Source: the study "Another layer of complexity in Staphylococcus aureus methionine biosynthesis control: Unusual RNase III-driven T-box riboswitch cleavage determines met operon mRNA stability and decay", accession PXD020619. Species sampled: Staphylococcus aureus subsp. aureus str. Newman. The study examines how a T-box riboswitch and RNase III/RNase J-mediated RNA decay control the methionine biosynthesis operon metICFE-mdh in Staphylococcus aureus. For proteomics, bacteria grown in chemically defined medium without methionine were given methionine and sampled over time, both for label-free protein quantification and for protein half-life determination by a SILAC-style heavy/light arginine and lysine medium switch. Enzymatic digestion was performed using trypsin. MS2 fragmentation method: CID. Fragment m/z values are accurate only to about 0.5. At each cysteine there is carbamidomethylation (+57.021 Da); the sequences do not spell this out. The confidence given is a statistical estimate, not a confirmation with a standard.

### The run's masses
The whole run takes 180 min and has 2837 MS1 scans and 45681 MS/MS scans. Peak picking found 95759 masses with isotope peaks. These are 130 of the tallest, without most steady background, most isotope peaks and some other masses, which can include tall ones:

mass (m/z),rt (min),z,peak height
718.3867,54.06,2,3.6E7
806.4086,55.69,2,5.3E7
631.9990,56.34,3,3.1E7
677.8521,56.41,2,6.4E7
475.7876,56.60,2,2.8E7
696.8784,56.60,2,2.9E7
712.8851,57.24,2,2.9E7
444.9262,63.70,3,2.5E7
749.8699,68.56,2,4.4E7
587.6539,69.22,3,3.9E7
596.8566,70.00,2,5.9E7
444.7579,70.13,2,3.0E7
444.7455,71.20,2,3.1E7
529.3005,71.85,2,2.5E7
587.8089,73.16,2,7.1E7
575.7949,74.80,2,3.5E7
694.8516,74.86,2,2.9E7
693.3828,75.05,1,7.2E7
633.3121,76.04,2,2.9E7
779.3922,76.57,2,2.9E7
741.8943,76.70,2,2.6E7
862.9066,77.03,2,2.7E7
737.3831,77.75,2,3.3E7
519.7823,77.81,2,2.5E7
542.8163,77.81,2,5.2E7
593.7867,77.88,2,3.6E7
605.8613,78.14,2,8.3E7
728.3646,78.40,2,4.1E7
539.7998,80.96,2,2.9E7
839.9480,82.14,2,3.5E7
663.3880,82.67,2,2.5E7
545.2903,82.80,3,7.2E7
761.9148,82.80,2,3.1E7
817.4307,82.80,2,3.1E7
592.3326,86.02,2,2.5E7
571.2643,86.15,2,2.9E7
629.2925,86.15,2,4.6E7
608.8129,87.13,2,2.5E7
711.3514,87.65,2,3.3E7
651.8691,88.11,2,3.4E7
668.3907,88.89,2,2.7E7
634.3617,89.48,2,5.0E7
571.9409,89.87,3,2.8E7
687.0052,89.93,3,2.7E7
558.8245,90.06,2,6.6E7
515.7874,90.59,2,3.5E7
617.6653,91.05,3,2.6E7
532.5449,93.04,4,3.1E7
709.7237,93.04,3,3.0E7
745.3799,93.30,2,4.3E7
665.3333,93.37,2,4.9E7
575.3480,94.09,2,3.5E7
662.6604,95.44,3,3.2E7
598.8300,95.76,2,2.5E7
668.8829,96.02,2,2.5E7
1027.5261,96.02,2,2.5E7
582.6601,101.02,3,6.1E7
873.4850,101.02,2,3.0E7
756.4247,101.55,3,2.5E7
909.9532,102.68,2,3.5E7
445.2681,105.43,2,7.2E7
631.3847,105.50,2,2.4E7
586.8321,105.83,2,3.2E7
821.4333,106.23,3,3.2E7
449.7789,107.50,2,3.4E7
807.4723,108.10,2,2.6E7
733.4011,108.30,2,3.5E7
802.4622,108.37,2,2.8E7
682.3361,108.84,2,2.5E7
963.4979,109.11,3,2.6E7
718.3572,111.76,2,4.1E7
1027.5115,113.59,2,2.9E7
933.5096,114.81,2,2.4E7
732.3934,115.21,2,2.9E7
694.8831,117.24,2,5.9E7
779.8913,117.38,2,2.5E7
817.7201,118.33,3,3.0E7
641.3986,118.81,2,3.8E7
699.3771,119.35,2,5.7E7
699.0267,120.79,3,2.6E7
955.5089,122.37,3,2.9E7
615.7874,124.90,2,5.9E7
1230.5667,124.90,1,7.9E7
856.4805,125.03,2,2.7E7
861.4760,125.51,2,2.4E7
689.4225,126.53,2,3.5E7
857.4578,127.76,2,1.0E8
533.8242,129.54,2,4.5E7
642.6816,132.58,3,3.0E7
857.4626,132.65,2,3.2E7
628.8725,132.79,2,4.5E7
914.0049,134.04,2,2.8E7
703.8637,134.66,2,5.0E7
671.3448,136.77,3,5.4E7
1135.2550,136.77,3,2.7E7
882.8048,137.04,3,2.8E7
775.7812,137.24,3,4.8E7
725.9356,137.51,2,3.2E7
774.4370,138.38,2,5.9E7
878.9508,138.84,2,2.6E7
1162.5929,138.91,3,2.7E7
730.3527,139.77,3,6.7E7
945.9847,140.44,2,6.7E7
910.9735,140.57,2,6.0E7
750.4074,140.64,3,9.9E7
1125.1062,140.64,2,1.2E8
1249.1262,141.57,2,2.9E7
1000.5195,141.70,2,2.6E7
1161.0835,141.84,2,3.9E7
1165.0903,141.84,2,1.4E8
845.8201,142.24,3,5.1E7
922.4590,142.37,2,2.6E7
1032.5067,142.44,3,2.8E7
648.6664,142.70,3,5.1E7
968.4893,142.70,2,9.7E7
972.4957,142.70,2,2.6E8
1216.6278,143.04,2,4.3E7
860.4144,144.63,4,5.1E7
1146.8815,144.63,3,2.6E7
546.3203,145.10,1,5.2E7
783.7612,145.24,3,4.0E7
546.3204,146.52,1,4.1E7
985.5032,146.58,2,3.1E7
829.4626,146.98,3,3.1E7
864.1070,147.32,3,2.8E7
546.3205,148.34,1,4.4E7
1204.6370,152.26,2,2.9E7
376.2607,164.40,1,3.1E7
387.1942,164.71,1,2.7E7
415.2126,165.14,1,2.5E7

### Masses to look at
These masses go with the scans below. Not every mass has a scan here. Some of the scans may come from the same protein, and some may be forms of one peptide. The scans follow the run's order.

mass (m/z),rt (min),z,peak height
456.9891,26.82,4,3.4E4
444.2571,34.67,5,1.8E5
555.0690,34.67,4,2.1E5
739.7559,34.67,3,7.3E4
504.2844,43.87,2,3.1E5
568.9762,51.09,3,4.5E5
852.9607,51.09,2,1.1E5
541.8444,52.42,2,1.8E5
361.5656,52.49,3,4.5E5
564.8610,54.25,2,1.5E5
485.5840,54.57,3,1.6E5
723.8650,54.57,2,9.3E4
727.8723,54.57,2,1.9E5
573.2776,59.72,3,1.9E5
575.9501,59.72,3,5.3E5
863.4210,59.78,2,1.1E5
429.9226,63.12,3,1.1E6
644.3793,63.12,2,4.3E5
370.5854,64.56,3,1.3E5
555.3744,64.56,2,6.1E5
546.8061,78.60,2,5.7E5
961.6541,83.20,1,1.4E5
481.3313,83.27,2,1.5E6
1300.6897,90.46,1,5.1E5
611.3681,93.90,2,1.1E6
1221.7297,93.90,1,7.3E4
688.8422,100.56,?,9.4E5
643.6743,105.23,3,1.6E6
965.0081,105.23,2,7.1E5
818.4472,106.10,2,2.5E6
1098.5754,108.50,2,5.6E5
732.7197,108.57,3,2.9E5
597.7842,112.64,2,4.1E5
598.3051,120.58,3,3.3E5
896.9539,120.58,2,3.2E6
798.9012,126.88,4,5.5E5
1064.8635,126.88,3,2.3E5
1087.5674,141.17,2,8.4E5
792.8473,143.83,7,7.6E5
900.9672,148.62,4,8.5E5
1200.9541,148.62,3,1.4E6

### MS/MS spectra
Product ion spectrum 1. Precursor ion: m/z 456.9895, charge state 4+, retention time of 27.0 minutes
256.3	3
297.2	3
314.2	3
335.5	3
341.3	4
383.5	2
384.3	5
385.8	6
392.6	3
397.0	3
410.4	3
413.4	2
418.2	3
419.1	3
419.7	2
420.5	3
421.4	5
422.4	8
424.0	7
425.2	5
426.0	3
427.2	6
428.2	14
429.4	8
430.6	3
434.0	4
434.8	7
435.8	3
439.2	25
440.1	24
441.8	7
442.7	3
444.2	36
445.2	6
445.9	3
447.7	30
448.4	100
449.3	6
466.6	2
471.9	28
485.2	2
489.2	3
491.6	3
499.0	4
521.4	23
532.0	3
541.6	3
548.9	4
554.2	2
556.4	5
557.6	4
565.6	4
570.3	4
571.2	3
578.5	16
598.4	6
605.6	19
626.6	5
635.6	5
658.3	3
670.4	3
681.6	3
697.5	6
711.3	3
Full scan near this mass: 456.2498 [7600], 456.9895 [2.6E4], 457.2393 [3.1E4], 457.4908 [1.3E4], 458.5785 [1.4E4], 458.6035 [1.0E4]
Best match: EQDKNNNSKPLRPER
P(correct): 95%
Peak labels:
670.4: y(5)
448.4: y(7)++
578.5: b(10)++
439.2: y(7)-H2O++

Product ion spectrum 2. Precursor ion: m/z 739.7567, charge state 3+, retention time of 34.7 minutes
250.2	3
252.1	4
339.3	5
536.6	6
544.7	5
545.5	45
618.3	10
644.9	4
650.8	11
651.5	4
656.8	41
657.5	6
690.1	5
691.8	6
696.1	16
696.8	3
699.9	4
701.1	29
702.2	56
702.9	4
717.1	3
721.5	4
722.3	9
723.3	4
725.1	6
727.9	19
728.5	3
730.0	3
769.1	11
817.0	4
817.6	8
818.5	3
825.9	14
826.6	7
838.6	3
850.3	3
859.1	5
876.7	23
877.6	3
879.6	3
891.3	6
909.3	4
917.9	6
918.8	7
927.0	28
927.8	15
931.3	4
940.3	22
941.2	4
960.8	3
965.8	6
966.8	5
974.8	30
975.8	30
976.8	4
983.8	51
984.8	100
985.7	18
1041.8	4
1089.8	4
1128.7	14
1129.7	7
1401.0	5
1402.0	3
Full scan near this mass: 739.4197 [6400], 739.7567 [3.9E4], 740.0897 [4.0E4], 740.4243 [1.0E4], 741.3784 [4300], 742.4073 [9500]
Best match: IK[+8.0142]DTTNK[+8.0142]PVDTSR[+10.0083]PTVVSPK[+8.0142]
P(correct): 90%
Peak labels:
252.1: y(2)
339.3: y(3)
1089.8: y(10)
545.5: y(10)++
701.1: y(13)++
769.1: y(14)++
825.9: y(15)++
876.7: y(16)++
927.0: y(17)++
984.8: y(18)++
656.8: y(18)+++
702.2: y(19)+++
250.2: b(2)
817.6: b(7)
1128.7: b(10)
940.3: b(17)++
983.8: b(18)++
975.8: y(18)-H2O++
974.8: b(18)-H2O++
818.5: b(7) 13C
1129.7: b(10) 13C

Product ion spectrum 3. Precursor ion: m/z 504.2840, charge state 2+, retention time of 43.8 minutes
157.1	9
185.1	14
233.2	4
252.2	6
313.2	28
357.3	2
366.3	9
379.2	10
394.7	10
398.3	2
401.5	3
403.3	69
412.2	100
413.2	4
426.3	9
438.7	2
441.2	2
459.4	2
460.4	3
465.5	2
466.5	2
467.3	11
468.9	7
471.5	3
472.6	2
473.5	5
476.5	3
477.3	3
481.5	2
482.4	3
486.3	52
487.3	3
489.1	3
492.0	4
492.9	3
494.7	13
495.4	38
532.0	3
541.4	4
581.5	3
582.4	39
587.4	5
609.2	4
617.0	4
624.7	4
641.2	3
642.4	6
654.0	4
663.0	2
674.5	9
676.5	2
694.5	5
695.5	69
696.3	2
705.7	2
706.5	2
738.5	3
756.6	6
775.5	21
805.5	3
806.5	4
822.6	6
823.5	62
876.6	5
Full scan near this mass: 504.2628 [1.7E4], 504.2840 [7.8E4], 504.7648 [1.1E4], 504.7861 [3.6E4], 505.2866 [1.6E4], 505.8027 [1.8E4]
Best match: AIQIDTNPK[+8.0142]
P(correct): 99%
Peak labels:
252.2: y(2)
366.3: y(3)
467.3: y(4)
582.4: y(5)
695.5: y(6)
823.5: y(7)
412.2: y(7)++
468.9: y(8)++
185.1: b(2)
313.2: b(3)
426.3: b(4)
541.4: b(5)
642.4: b(6)
756.6: b(7)
805.5: y(7)-H2O
806.5: y(7)-NH3
403.3: y(7)-H2O++
738.5: b(7)-H2O
157.1: a(2)
398.3: a(4)
495.4: p-H2O++

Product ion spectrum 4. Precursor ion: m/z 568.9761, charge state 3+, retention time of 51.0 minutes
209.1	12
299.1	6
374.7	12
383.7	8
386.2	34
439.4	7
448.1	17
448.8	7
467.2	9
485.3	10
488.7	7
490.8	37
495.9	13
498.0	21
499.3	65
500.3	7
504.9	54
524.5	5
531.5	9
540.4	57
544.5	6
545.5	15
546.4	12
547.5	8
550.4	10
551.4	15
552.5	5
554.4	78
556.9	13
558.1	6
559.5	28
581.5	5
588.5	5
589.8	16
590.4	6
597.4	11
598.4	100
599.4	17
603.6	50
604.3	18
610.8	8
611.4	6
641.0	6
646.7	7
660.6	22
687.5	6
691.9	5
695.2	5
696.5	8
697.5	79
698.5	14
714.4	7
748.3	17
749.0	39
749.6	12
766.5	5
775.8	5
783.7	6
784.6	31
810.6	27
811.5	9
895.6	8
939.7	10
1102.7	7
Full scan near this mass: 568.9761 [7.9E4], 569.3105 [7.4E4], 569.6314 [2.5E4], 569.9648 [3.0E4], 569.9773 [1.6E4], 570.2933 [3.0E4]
Best match: HANSGK[+8.0142]YEIVVLSNR[+10.0083]
P(correct): 99%
Peak labels:
299.1: y(2)
386.2: y(3)
499.3: y(4)
598.4: y(5)
697.5: y(6)
810.6: y(7)
939.7: y(8)
1102.7: y(9)
691.9: y(12)++
749.0: y(13)++
784.6: y(14)++
209.1: b(2)
467.2: b(5)
766.5: b(7)
383.7: b(7)++
895.6: b(8)
448.1: b(8)++
504.9: b(9)++
554.4: b(10)++
603.6: b(11)++
660.6: b(12)++
374.7: b(7)-H2O++
495.9: b(9)-H2O++
545.5: b(10)-H2O++
500.3: y(4) 13C
599.4: y(5) 13C
698.5: y(6) 13C
811.5: y(7) 13C

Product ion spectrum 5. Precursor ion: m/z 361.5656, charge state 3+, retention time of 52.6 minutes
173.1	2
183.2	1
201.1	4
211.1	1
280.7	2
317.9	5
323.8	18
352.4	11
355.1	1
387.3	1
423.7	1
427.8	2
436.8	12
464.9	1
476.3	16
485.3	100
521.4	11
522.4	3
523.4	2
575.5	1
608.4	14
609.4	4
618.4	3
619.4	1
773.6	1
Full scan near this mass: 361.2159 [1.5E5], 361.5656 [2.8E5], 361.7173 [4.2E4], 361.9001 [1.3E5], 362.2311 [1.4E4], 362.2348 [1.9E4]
Best match: IPVIHSLPAK[+8.0142]
P(correct): 99%
Peak labels:
773.6: y(7)
436.8: y(8)++
485.3: y(9)++
427.8: y(8)-H2O++
476.3: y(9)-H2O++

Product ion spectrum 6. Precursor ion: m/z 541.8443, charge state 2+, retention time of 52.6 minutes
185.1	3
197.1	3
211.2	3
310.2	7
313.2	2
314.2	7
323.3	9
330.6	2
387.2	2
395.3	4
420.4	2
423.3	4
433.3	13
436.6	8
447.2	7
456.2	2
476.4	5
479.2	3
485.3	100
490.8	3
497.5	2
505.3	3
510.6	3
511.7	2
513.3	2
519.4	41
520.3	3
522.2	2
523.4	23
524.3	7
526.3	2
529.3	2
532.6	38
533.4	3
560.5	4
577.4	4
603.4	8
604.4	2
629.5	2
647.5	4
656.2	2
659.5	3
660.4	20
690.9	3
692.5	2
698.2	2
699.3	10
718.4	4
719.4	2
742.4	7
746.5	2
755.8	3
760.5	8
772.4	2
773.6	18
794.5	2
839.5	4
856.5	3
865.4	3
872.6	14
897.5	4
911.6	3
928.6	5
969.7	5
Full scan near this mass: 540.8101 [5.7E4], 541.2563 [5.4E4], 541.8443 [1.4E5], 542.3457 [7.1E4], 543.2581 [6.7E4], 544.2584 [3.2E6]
Best match: IPVIHSLPAK[+8.0142]
P(correct): 99%
Peak labels:
323.3: y(3)
523.4: y(5)
660.4: y(6)
773.6: y(7)
872.6: y(8)
969.7: y(9)
485.3: y(9)++
211.2: b(2)
310.2: b(3)
423.3: b(4)
560.5: b(5)
647.5: b(6)
760.5: b(7)
928.6: b(9)
505.3: y(5)-H2O
742.4: b(7)-H2O
839.5: b(8)-H2O
532.6: p-H2O++
524.3: y(5) 13C

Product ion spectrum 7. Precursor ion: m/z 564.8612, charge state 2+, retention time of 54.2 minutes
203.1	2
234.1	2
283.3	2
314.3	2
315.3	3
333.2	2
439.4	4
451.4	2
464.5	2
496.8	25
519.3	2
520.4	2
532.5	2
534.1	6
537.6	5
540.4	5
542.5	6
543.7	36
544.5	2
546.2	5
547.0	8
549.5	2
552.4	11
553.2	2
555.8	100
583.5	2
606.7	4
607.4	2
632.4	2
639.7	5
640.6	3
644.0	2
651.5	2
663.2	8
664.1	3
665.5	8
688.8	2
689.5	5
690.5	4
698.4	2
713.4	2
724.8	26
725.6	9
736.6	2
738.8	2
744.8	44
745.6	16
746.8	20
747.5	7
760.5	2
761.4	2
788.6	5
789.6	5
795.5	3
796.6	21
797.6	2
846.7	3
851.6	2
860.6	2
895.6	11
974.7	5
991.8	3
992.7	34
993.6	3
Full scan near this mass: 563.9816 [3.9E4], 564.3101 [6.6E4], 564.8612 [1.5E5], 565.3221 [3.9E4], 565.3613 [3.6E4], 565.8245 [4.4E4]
Best match: K[+8.0142]PVMLIGVGAK[+8.0142]
P(correct): 99%
Peak labels:
283.3: y(3)
439.4: y(5)
552.4: y(6)
665.5: y(7)
796.6: y(8)
895.6: y(9)
992.7: y(10)
496.8: y(10)++
234.1: b(2)
464.5: b(4)
690.5: b(6)
747.5: b(7)
846.7: b(8)
974.7: b(10)
315.3: b(3)-H2O
555.8: p-H2O++
797.6: y(8) 13C
993.6: y(10) 13C

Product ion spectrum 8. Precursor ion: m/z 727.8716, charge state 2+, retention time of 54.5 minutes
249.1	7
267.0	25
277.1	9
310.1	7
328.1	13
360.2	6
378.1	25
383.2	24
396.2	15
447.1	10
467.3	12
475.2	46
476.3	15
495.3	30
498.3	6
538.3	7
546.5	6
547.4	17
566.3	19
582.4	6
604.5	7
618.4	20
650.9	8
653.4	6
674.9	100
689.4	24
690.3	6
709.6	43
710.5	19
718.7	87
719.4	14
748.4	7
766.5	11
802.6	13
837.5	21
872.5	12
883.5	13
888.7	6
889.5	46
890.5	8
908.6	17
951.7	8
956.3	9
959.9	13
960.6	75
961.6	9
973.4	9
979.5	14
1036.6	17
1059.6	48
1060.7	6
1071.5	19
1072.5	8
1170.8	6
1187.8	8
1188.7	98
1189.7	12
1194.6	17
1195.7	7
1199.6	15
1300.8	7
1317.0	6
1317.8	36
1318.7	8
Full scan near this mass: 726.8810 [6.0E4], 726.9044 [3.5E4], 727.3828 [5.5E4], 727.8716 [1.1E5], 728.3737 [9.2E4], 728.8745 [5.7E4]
Best match: HEEVASLAAAGYTK[+8.0142]
P(correct): 99%
Peak labels:
476.3: y(4)
547.4: y(5)
618.4: y(6)
689.4: y(7)
802.6: y(8)
889.5: y(9)
960.6: y(10)
1059.6: y(11)
1188.7: y(12)
1317.8: y(13)
267.0: b(2)
396.2: b(3)
495.3: b(4)
566.3: b(5)
653.4: b(6)
766.5: b(7)
837.5: b(8)
908.6: b(9)
979.5: b(10)
1036.6: b(11)
1199.6: b(12)
872.5: y(9)-NH3
1170.8: y(12)-H2O
249.1: b(2)-H2O
378.1: b(3)-H2O
748.4: b(7)-H2O
467.3: a(4)
538.3: a(5)
718.7: p-H2O++
690.3: y(7) 13C
961.6: y(10) 13C
1060.7: y(11) 13C
1189.7: y(12) 13C
1318.7: y(13) 13C

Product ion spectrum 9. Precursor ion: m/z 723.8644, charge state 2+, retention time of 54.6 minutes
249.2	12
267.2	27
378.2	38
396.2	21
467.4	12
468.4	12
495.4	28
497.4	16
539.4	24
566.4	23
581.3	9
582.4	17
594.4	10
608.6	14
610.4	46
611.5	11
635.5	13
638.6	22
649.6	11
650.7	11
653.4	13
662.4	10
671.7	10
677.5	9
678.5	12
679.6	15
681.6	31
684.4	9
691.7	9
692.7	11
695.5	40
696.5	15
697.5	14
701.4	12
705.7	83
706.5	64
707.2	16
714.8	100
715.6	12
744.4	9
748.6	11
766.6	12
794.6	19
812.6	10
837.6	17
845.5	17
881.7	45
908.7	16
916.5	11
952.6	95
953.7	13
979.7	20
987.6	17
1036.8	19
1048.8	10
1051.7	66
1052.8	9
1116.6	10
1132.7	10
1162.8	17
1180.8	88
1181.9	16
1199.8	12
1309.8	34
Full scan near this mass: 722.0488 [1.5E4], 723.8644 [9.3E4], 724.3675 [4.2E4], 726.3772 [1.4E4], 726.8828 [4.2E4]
Against scan 8, this peptide measures about 8.01 Da lighter. Recurring here: scan 8's b(5), b(6), b(7), b(8), b(9), b(10), b(11) and b(12). Moved by the same mass: scan 8's y(4) to 468.4, y(5) to 539.4, y(6) to 610.4, y(7) to 681.6, y(8) to 794.6.
Best match: HEEVASLAAAGYTK
P(correct): 99%
Peak labels:
468.4: y(4)
539.4: y(5)
610.4: y(6)
681.6: y(7)
794.6: y(8)
881.7: y(9)
952.6: y(10)
1051.7: y(11)
1180.8: y(12)
1309.8: y(13)
267.2: b(2)
396.2: b(3)
495.4: b(4)
566.4: b(5)
653.4: b(6)
766.6: b(7)
837.6: b(8)
908.7: b(9)
979.7: b(10)
1036.8: b(11)
1199.8: b(12)
249.2: b(2)-H2O
378.2: b(3)-H2O
635.5: b(6)-H2O
748.6: b(7)-H2O
467.4: a(4)
714.8: p-H2O++
611.5: y(6) 13C
953.7: y(10) 13C
1052.8: y(11) 13C
1181.9: y(12) 13C

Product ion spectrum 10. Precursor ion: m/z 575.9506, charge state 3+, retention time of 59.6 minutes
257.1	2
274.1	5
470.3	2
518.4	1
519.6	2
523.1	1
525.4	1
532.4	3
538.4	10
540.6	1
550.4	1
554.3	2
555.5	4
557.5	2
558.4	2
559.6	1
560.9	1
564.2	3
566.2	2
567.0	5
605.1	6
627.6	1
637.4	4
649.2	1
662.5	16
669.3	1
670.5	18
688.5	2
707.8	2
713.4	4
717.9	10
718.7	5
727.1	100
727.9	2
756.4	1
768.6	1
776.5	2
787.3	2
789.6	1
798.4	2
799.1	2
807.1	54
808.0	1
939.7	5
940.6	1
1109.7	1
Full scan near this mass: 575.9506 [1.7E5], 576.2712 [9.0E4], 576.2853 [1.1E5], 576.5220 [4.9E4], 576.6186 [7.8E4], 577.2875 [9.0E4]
Best match: LCEDVAVYNHQIEK[+8.0142]
P(correct): 99%
Peak labels:
662.5: y(5)
776.5: y(6)
939.7: y(7)
470.3: y(7)++
1109.7: y(9)
555.5: y(9)++
605.1: y(10)++
727.1: y(12)++
807.1: y(13)++
538.4: y(13)+++
717.9: y(12)-H2O++
670.5: b(6)-H2O
940.6: y(7) 13C

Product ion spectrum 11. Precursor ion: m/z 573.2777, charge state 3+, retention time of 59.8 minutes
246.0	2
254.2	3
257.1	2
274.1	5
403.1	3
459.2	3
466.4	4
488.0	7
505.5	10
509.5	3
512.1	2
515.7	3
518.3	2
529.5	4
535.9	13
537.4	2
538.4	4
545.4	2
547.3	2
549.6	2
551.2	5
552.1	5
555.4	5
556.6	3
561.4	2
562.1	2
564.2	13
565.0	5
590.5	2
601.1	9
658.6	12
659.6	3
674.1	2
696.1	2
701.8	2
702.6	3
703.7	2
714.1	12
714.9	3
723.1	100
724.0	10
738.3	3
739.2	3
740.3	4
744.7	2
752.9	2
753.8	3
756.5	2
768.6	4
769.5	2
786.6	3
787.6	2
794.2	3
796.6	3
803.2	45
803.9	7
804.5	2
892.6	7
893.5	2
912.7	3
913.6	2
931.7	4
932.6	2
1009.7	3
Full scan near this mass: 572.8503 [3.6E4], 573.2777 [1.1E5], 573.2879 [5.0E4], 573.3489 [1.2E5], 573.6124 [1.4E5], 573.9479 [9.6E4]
Relative to scan 10, the neutral mass is about 8.02 Da lighter. Shifted by that mass, divided by the ion's charge: scan 10's y(6) to 768.6, y(7) to 931.7, y(7)++ to 466.4, y(10)++ to 601.1, y(12)++ to 723.1.
Best match: LCEDVAVYNHQIEK
P(correct): 99%
Peak labels:
768.6: y(6)
931.7: y(7)
466.4: y(7)++
601.1: y(10)++
658.6: y(11)++
723.1: y(12)++
803.2: y(13)++
535.9: y(13)+++
518.3: b(4)
786.6: b(13)++
714.1: y(12)-H2O++

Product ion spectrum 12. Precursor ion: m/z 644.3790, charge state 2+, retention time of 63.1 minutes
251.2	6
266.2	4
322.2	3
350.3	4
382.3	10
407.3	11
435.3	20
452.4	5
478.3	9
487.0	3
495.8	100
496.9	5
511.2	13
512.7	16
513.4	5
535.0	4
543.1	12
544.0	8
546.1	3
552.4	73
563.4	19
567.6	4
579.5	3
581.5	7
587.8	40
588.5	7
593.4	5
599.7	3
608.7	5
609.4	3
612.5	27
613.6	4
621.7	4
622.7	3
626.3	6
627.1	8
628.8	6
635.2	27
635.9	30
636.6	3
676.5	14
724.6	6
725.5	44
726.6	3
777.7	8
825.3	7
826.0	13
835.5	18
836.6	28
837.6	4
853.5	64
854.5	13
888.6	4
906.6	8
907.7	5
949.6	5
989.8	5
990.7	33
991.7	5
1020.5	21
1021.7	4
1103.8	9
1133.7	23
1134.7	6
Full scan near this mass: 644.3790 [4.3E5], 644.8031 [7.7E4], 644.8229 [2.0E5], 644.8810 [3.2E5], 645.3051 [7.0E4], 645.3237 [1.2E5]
Best match: IALHQLTENIK[+8.0142]
P(correct): 99%
Peak labels:
382.3: y(3)
612.5: y(5)
725.5: y(6)
853.5: y(7)
990.7: y(8)
495.8: y(8)++
1103.8: y(9)
552.4: y(9)++
587.8: y(10)++
435.3: b(4)
563.4: b(5)
676.5: b(6)
906.6: b(8)
1020.5: b(9)
1133.7: b(10)
251.2: y(2)-NH3
835.5: y(7)-H2O
836.6: y(7)-NH3
888.6: b(8)-H2O
407.3: a(4)
511.2: y(4) or b(9)++
613.6: y(5) 13C
726.6: y(6) 13C
837.6: y(7)-NH3 13C
854.5: y(7) 13C
907.7: b(8) 13C
991.7: y(8) 13C
1021.7: b(9) 13C
1134.7: b(10) 13C

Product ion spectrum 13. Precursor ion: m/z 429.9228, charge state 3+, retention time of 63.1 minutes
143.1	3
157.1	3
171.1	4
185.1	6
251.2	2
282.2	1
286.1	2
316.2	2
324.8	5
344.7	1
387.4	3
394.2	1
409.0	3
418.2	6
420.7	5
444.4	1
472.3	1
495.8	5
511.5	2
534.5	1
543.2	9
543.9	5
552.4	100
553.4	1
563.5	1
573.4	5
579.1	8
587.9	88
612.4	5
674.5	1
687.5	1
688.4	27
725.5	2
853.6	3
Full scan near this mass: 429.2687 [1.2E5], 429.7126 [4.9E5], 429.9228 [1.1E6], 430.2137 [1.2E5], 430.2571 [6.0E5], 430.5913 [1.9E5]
The same neutral mass as scan 12, in a different charge state and at about the same time. Recurring here: that scan's b(5), y(5), y(6), y(7), y(8)++, y(9)++ and y(10)++.
Best match: IALHQLTENIK[+8.0142]
P(correct): 99%
Peak labels:
612.4: y(5)
725.5: y(6)
853.6: y(7)
495.8: y(8)++
552.4: y(9)++
587.9: y(10)++
185.1: b(2)
563.5: b(5)
543.2: y(9)-H2O++
579.1: y(10)-H2O++

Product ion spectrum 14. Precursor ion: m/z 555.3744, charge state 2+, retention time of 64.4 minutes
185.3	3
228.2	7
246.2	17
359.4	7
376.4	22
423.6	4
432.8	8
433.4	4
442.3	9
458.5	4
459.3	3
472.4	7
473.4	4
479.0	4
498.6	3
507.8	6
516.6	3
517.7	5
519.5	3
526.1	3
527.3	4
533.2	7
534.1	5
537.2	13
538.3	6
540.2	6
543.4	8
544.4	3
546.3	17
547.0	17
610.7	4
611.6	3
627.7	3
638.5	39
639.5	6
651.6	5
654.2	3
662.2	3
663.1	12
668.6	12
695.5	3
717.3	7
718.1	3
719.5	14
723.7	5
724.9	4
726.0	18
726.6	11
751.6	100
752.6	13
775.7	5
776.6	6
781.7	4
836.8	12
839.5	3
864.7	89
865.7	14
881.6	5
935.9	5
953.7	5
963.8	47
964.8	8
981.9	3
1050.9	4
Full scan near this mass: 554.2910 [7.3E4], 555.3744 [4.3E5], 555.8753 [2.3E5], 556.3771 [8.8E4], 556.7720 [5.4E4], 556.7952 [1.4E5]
Best match: RATIPVLIVK
P(correct): 99%
Peak labels:
246.2: y(2)
359.4: y(3)
472.4: y(4)
668.6: y(6)
781.7: y(7)
953.7: y(9)
228.2: b(2)
442.3: b(4)
638.5: b(6)
751.6: b(7)
376.4: b(7)++
864.7: b(8)
963.8: b(9)
651.6: y(6)-NH3
546.3: p-H2O++
639.5: b(6) 13C
752.6: b(7) 13C
865.7: b(8) 13C
964.8: b(9) 13C

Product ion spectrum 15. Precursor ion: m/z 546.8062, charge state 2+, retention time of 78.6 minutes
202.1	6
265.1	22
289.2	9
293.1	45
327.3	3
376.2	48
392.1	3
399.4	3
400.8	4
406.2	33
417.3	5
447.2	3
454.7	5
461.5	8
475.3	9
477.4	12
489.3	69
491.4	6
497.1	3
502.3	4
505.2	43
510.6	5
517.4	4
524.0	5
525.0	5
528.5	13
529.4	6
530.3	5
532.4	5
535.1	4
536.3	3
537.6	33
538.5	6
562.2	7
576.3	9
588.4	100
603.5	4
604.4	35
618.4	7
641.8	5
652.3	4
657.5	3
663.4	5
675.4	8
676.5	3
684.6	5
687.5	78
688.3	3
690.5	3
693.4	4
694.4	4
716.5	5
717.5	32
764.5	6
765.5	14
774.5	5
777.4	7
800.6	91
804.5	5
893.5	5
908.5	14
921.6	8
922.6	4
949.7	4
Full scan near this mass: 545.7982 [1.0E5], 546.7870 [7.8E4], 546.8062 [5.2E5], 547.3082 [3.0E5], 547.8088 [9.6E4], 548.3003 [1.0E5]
Best match: YEIVVLSNR
P(correct): 99%
Peak labels:
289.2: y(2)
376.2: y(3)
489.3: y(4)
588.4: y(5)
687.5: y(6)
800.6: y(7)
400.8: y(7)++
293.1: b(2)
406.2: b(3)
505.2: b(4)
604.4: b(5)
717.5: b(6)
804.5: b(7)
265.1: a(2)
477.4: a(4)
576.3: a(5)
537.6: p-H2O++
688.3: y(6) 13C

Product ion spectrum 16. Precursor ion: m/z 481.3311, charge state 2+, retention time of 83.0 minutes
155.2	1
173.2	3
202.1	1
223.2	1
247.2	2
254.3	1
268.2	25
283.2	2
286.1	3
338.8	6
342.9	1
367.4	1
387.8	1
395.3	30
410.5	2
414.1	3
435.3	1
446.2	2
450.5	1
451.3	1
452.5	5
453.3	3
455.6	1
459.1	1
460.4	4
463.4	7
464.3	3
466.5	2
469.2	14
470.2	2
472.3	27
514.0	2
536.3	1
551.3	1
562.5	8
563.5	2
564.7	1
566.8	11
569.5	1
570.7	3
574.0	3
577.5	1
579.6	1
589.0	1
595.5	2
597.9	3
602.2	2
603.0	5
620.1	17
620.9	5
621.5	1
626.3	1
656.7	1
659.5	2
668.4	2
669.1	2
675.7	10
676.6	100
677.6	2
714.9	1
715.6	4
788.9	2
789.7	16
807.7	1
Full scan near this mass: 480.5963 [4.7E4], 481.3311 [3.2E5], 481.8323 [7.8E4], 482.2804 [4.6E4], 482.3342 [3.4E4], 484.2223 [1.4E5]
Best match: ATIPVLIVK[+8.0142]
P(correct): 99%
Peak labels:
676.6: y(6)
338.8: y(6)++
789.7: y(7)
395.3: y(7)++
173.2: b(2)
286.1: b(3)
463.4: y(4)-NH3
562.5: y(5)-NH3
268.2: b(3)-H2O
472.3: p-H2O++
563.5: y(5)-NH3 13C
677.6: y(6) 13C

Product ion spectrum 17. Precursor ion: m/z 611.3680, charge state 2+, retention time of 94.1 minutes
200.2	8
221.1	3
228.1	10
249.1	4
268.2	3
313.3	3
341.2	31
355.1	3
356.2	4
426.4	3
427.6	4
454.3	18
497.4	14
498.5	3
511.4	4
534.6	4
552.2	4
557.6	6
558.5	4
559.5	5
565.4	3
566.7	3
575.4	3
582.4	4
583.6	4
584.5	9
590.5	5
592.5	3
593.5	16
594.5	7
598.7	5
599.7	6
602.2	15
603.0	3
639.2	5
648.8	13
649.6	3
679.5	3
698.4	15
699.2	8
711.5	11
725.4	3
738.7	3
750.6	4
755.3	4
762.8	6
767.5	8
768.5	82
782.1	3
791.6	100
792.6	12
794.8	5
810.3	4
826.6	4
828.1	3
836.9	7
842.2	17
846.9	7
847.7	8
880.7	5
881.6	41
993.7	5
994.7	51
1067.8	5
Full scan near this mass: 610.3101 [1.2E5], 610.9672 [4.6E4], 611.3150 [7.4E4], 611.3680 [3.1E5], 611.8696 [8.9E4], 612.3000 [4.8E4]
Best match: NILLGVDTQLK[+8.0142]
P(correct): 99%
Peak labels:
268.2: y(2)
497.4: y(4)
711.5: y(6)
768.5: y(7)
881.6: y(8)
994.7: y(9)
228.1: b(2)
341.2: b(3)
454.3: b(4)
511.4: b(5)
826.6: b(8)
1067.8: b(10)
750.6: y(7)-H2O
592.5: b(6)-H2O
593.5: b(6)-NH3
200.2: a(2)
313.3: a(3)
426.4: a(4)
582.4: a(6)
498.5: y(4) 13C
594.5: b(6)-NH3 13C

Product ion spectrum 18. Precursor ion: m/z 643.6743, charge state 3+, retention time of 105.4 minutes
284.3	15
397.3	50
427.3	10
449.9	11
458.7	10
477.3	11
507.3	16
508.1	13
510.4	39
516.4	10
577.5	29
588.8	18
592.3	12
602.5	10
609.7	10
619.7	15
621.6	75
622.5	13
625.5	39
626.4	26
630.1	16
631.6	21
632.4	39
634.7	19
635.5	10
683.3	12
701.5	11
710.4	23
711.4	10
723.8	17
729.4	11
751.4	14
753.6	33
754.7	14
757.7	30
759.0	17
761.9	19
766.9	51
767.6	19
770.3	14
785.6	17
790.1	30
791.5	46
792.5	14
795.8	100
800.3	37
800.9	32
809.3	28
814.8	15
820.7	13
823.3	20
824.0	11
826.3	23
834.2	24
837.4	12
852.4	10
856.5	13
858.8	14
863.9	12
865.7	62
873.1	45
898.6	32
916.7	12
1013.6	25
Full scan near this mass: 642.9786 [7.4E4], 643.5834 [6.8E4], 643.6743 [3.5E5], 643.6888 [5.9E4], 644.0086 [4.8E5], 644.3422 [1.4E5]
Best match: K[+8.0142]ALEDYGIDYDQIIVR[+10.0083]
P(correct): 99%
Peak labels:
284.3: y(2)
397.3: y(3)
510.4: y(4)
753.6: y(6)
916.7: y(7)
516.4: y(8)++
683.3: y(11)++
898.6: b(8)
449.9: b(8)++
1013.6: b(9)
588.8: b(10)++
766.9: b(13)++
873.1: b(15)++
701.5: b(12)-H2O++
507.3: b(9)++ or y(8)-H2O++
710.4: b(12)++ or b(6)-H2O
754.7: y(6) 13C

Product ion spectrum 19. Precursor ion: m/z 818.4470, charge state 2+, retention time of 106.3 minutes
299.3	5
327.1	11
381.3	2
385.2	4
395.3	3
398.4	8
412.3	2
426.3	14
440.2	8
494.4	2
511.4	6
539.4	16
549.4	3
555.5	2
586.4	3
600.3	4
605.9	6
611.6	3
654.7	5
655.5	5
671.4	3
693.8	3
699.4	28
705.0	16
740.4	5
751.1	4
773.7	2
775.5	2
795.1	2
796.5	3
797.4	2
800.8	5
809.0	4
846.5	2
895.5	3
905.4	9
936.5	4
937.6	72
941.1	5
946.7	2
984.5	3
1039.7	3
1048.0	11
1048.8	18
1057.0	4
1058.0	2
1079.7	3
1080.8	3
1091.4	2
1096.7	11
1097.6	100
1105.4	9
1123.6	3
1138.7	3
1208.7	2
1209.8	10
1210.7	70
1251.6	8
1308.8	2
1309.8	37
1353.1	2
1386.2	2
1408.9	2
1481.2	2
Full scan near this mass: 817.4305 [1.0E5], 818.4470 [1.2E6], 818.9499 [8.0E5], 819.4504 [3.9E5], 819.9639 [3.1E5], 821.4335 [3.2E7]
Best match: GVAVVICPNDLLTEK[+8.0142]
P(correct): 99%
Peak labels:
385.2: y(3)
937.6: y(8)
1097.6: y(9)
549.4: y(9)++
1210.7: y(10)
605.9: y(10)++
1309.8: y(11)
655.5: y(11)++
1408.9: y(12)
705.0: y(12)++
327.1: b(4)
426.3: b(5)
539.4: b(6)
699.4: b(7)
796.5: b(8)
1138.7: b(11)
1251.6: b(12)
299.3: a(4)
398.4: a(5)
511.4: a(6)
671.4: a(7)

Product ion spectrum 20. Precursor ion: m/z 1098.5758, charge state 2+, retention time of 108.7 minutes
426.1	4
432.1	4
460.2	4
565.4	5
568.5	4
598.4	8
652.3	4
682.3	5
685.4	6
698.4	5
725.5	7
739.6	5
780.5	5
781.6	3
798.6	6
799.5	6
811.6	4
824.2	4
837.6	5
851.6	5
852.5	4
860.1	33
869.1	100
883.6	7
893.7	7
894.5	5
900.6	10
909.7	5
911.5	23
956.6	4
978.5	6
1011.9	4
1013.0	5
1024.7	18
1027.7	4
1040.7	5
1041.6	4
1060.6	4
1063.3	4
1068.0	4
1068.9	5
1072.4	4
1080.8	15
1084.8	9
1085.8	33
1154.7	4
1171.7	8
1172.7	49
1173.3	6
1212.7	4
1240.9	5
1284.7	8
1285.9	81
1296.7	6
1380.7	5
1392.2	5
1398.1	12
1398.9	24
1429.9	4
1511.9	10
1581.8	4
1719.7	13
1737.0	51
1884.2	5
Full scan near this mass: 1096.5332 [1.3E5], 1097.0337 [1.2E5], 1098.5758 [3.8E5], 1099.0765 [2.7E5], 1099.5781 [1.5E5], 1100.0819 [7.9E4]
Best match: MDNVPQLILSGQTNSTALGTK[+8.0142]
P(correct): 99%
Peak labels:
598.4: y(6)
900.6: y(9)
1085.8: y(11)
1172.7: y(12)
1285.9: y(13)
1398.9: y(14)
1737.0: y(17)
869.1: y(17)++
460.2: b(4)
798.6: b(7)
911.5: b(8)
1024.7: b(9)
1296.7: b(12)
1884.2: b(18)
1154.7: y(12)-H2O
860.1: y(17)-H2O++
780.5: b(7)-H2O
893.7: b(8)-H2O
1581.8: b(15)-NH3
1511.9: b(14) or y(15)

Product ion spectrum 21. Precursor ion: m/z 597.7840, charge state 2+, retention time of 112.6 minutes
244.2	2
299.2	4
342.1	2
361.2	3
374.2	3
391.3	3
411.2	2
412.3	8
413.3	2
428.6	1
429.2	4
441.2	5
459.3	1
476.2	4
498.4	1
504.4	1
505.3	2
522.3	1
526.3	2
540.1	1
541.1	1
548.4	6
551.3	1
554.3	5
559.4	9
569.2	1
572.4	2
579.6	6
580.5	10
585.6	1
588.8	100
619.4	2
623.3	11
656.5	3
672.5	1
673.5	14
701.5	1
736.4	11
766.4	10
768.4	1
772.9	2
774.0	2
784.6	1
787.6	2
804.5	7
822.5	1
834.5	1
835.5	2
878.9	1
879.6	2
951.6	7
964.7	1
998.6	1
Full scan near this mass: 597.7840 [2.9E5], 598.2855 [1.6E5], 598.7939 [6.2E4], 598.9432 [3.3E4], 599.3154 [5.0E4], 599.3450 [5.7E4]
Best match: QDFMNFLNR[+10.0083]
P(correct): 99%
Peak labels:
299.2: y(2)
412.3: y(3)
559.4: y(4)
673.5: y(5)
804.5: y(6)
951.6: y(7)
391.3: b(3)
656.5: y(5)-NH3
374.2: b(3)-NH3
505.3: b(4)-NH3
619.4: b(5)-NH3
766.4: b(6)-NH3
588.8: p-H2O++
413.3: y(3) 13C

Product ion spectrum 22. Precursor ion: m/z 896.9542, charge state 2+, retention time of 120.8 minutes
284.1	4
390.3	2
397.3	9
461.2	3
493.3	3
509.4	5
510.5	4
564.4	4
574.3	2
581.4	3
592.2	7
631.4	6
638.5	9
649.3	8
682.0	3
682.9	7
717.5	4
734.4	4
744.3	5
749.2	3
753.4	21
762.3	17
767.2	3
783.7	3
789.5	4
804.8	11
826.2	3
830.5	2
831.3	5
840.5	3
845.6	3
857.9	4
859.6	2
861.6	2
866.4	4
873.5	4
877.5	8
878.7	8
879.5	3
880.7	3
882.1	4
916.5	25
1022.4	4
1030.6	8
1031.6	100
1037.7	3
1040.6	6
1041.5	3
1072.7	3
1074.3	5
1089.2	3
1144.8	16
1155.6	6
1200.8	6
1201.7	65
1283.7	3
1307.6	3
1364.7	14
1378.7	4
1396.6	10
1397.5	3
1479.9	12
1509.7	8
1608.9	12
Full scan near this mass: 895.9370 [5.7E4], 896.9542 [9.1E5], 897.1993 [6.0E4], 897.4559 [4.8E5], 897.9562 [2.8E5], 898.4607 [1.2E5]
Against scan 18, this peptide measures about 136.11 Da lighter. The peaks in common include that scan's y(2), y(3), y(6), y(7) and y(11)++. Shifted by that mass: that scan's b(8) to 762.3 (b(7) here), b(9) to 877.5 (b(8) here).
Best match: ALEDYGIDYDQIIVR[+10.0083]
P(correct): 99%
Peak labels:
284.1: y(2)
397.3: y(3)
638.5: y(5)
753.4: y(6)
916.5: y(7)
1031.6: y(8)
1144.8: y(9)
1201.7: y(10)
1364.7: y(11)
682.9: y(11)++
1479.9: y(12)
804.8: y(13)++
861.6: y(14)++
592.2: b(5)
649.3: b(6)
762.3: b(7)
877.5: b(8)
1040.6: b(9)
1155.6: b(10)
1283.7: b(11)
1396.6: b(12)
1509.7: b(13)
493.3: y(4)-NH3
574.3: b(5)-H2O
631.4: b(6)-H2O
744.3: b(7)-H2O
859.6: b(8)-H2O
1022.4: b(9)-H2O
1378.7: b(12)-H2O
564.4: a(5)
734.4: a(7)
1608.9: y(13) or b(14)
1041.5: b(9) 13C
1397.5: b(12) 13C

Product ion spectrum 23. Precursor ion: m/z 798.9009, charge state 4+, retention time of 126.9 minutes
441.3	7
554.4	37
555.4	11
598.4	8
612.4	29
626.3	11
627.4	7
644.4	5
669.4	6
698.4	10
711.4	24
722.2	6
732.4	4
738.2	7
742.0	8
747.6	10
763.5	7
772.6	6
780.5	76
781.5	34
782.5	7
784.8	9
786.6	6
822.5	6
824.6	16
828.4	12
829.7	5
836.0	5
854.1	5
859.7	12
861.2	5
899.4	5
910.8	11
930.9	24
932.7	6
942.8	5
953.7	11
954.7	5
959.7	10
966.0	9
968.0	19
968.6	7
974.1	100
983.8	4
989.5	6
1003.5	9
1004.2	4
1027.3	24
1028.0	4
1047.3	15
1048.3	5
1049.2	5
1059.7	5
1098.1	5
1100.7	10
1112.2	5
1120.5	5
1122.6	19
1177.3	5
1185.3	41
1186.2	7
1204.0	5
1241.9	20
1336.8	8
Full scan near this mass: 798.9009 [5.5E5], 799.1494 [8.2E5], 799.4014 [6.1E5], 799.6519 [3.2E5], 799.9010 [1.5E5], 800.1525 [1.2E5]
Best match: LCEDVAVYNHQIEK[+8.0142]GDNVFEIVNEAIR[+10.0083]
P(correct): 99%
Peak labels:
612.4: y(5)
711.4: y(6)
824.6: y(7)
953.7: y(8)
1100.7: y(9)
932.7: y(16)++
859.7: y(22)+++
930.9: y(24)+++
974.1: y(25)+++
1027.3: y(26)+++
786.6: b(13)++
1047.3: b(18)++
698.4: b(18)+++
747.6: b(19)+++
1185.3: b(20)++
1241.9: b(21)++
828.4: b(21)+++
966.0: b(25)+++
954.7: y(8) 13C

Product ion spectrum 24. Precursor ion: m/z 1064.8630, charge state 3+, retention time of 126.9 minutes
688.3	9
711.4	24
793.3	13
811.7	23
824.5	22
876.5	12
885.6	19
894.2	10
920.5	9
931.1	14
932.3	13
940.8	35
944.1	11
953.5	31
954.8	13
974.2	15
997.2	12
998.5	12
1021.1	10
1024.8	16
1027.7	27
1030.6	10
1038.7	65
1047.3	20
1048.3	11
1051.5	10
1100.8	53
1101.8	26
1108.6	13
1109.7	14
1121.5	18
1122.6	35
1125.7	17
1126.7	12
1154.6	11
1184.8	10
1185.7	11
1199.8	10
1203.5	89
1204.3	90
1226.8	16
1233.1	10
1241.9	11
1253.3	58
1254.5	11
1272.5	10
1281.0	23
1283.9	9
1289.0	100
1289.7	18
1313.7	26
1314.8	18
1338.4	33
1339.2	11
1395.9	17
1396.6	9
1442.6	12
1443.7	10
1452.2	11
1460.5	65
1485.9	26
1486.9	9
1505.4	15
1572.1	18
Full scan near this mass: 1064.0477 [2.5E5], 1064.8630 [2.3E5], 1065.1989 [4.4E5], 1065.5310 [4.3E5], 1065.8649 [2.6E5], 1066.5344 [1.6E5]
The same neutral mass as scan 23, at another charge and at about the same time. Shared peaks include scan 23's b(18)++, b(21)++, y(6), y(7), y(8) and y(9).
Best match: LCEDVAVYNHQIEK[+8.0142]GDNVFEIVNEAIR[+10.0083]
P(correct): 99%
Peak labels:
711.4: y(6)
824.5: y(7)
953.5: y(8)
1100.8: y(9)
1199.8: y(10)
1313.7: y(11)
1485.9: y(13)
811.7: y(14)++
1122.6: y(19)++
1203.5: y(20)++
1253.3: y(21)++
1289.0: y(22)++
1338.4: y(23)++
1395.9: y(24)++
1460.5: y(25)++
688.3: b(6)
1442.6: b(12)
940.8: b(16)++
1047.3: b(18)++
1241.9: b(21)++
1101.8: y(9) 13C
1314.8: y(11) 13C
1443.7: b(12) 13C
1486.9: y(13) 13C

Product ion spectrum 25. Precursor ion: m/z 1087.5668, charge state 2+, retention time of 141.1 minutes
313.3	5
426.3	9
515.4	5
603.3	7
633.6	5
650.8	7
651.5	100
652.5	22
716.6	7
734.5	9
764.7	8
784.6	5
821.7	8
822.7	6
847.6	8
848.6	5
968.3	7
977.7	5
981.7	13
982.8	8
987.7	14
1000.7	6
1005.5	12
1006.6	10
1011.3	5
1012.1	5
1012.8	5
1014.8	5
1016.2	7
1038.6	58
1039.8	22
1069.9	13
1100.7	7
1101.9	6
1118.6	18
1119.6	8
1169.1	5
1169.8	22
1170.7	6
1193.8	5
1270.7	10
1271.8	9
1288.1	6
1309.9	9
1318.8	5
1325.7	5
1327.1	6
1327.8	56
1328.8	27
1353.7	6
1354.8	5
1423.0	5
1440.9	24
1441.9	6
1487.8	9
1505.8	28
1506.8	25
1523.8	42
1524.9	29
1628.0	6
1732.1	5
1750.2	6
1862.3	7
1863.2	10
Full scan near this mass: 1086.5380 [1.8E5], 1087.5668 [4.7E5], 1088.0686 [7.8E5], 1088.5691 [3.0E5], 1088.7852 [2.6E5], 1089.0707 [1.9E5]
Best match: FIISSWLGTMGCGLPGAIASK[+8.0142]
P(correct): 99%
Peak labels:
313.3: y(3)
426.3: y(4)
651.5: y(7)
764.7: y(8)
821.7: y(9)
981.7: y(10)
1038.6: y(11)
1169.8: y(12)
1270.7: y(13)
1327.8: y(14)
1440.9: y(15)
734.5: b(6)
847.6: b(7)
1005.5: b(9)
1193.8: b(11)
1353.7: b(12)
1523.8: b(14)
1862.3: b(18)
633.6: y(7)-H2O
1423.0: y(15)-H2O
716.6: b(6)-H2O
987.7: b(9)-H2O
1118.6: b(10)-H2O
1505.8: b(14)-H2O
977.7: a(9)
1325.7: a(12)
652.5: y(7) 13C
848.6: b(7) 13C
982.8: y(10) 13C
1039.8: y(11) 13C
1119.6: b(10)-H2O 13C
1170.7: y(12) 13C
1271.8: y(13) 13C
1328.8: y(14) 13C
1354.8: b(12) 13C
1441.9: y(15) 13C
1506.8: b(14)-H2O 13C
1524.9: b(14) 13C

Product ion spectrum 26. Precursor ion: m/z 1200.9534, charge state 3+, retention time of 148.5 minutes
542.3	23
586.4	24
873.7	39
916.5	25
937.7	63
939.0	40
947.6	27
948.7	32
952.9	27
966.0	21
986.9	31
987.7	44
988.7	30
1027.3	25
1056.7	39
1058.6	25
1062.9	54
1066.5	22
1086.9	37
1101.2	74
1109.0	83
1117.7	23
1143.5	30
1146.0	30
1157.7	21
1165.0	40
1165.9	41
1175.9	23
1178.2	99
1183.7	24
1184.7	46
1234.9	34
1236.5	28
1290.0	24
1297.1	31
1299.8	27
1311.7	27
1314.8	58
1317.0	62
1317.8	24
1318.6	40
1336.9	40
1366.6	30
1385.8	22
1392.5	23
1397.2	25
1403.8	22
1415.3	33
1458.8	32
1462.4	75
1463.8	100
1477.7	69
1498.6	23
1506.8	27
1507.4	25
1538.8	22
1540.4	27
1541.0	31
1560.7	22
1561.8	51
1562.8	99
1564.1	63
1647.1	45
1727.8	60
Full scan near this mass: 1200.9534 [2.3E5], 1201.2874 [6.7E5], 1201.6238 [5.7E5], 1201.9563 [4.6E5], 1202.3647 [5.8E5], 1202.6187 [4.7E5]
Best match: SASEVDAIVEEALAQDVPTIVDVYVDPNAAPLPGK[+8.0142]
P(correct): 90%
Peak labels:
987.7: y(10)
1086.9: y(11)
1463.8: y(14)
1562.8: y(15)
937.7: y(18)++
986.9: y(19)++
1109.0: y(21)++
1236.5: y(24)++
1314.8: b(13)
1385.8: b(14)
1727.8: b(17)
1647.1: b(32)++
1183.7: b(12)-H2O
988.7: y(10) 13C

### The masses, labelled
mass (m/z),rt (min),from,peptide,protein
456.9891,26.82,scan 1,EQDKNNNSKPLRPER,poxB
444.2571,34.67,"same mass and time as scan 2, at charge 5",IK[+8.0142]DTTNK[+8.0142]PVDTSR[+10.0083]PTVVSPK[+8.0142],poxB
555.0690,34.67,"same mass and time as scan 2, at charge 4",IK[+8.0142]DTTNK[+8.0142]PVDTSR[+10.0083]PTVVSPK[+8.0142],poxB
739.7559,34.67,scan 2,IK[+8.0142]DTTNK[+8.0142]PVDTSR[+10.0083]PTVVSPK[+8.0142],poxB
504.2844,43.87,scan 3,AIQIDTNPK[+8.0142],poxB
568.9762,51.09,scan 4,HANSGK[+8.0142]YEIVVLSNR[+10.0083],Universal stress protein family protein (A0A0H3K8R0)
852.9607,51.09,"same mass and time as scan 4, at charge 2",HANSGK[+8.0142]YEIVVLSNR[+10.0083],Universal stress protein family protein (A0A0H3K8R0)
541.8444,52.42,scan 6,IPVIHSLPAK[+8.0142],poxB
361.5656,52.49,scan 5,IPVIHSLPAK[+8.0142],poxB
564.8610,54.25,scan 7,K[+8.0142]PVMLIGVGAK[+8.0142],poxB
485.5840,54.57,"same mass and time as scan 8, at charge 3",HEEVASLAAAGYTK[+8.0142],poxB
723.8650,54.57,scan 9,HEEVASLAAAGYTK,poxB
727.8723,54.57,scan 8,HEEVASLAAAGYTK[+8.0142],poxB
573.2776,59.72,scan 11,LCEDVAVYNHQIEK,poxB
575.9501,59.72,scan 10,LCEDVAVYNHQIEK[+8.0142],poxB
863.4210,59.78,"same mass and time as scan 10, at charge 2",LCEDVAVYNHQIEK[+8.0142],poxB
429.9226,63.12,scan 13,IALHQLTENIK[+8.0142],poxB
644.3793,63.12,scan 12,IALHQLTENIK[+8.0142],poxB
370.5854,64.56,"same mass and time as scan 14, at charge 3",RATIPVLIVK,Universal stress protein family protein (A0A0H3K8R0)
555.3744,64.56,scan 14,RATIPVLIVK,Universal stress protein family protein (A0A0H3K8R0)
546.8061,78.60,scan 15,YEIVVLSNR,Universal stress protein family protein (A0A0H3K8R0)
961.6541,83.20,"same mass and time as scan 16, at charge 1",ATIPVLIVK[+8.0142],Universal stress protein family protein (A0A0H3K8R0)
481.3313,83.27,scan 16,ATIPVLIVK[+8.0142],Universal stress protein family protein (A0A0H3K8R0)
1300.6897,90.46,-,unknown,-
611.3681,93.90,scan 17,NILLGVDTQLK[+8.0142],Universal stress protein family protein (A0A0H3K8R0)
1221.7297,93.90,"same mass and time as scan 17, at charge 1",NILLGVDTQLK[+8.0142],Universal stress protein family protein (A0A0H3K8R0)
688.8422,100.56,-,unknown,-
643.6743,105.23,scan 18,K[+8.0142]ALEDYGIDYDQIIVR[+10.0083],Universal stress protein family protein (A0A0H3K8R0)
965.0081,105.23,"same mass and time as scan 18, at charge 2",K[+8.0142]ALEDYGIDYDQIIVR[+10.0083],Universal stress protein family protein (A0A0H3K8R0)
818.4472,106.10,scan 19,GVAVVICPNDLLTEK[+8.0142],poxB
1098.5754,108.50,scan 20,MDNVPQLILSGQTNSTALGTK[+8.0142],poxB
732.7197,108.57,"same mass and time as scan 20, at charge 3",MDNVPQLILSGQTNSTALGTK[+8.0142],poxB
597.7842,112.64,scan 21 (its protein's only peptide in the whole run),QDFMNFLNR[+10.0083],Uncharacterized protein (A0A0H3K9T6) (rests on one peptide)
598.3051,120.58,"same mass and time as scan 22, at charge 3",ALEDYGIDYDQIIVR[+10.0083],Universal stress protein family protein (A0A0H3K8R0)
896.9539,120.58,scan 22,ALEDYGIDYDQIIVR[+10.0083],Universal stress protein family protein (A0A0H3K8R0)
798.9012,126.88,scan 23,LCEDVAVYNHQIEK[+8.0142]GDNVFEIVNEAIR[+10.0083],poxB
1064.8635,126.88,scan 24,LCEDVAVYNHQIEK[+8.0142]GDNVFEIVNEAIR[+10.0083],poxB
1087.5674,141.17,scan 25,FIISSWLGTMGCGLPGAIASK[+8.0142],poxB
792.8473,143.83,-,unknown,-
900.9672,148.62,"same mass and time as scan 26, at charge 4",SASEVDAIVEEALAQDVPTIVDVYVDPNAAPLPGK[+8.0142],poxB
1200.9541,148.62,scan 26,SASEVDAIVEEALAQDVPTIVDVYVDPNAAPLPGK[+8.0142],poxB

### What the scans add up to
- Scans 1, 2, 3, 5, 6, 7, 8, 9, 10, 11, 12, 13, 19, 20, 23, 24, 25 and 26: 13 peptides of Pyruvate oxidase (poxB, A0A0H3KIX5). These scans cover residues 51-64, 92-112, 122-148, 155-189, 205-215, 230-239, 291-299, 317-327, 350-364, 402-422 and 506-540 of its 579 residues.
- Scans 4, 14, 15, 16, 17, 18 and 22: 7 peptides of Universal stress protein family protein (NWMN_1600, A0A0H3K8R0). These scans cover residues 4-14, 69-84, 94-108 and 128-137 of its 137 residues.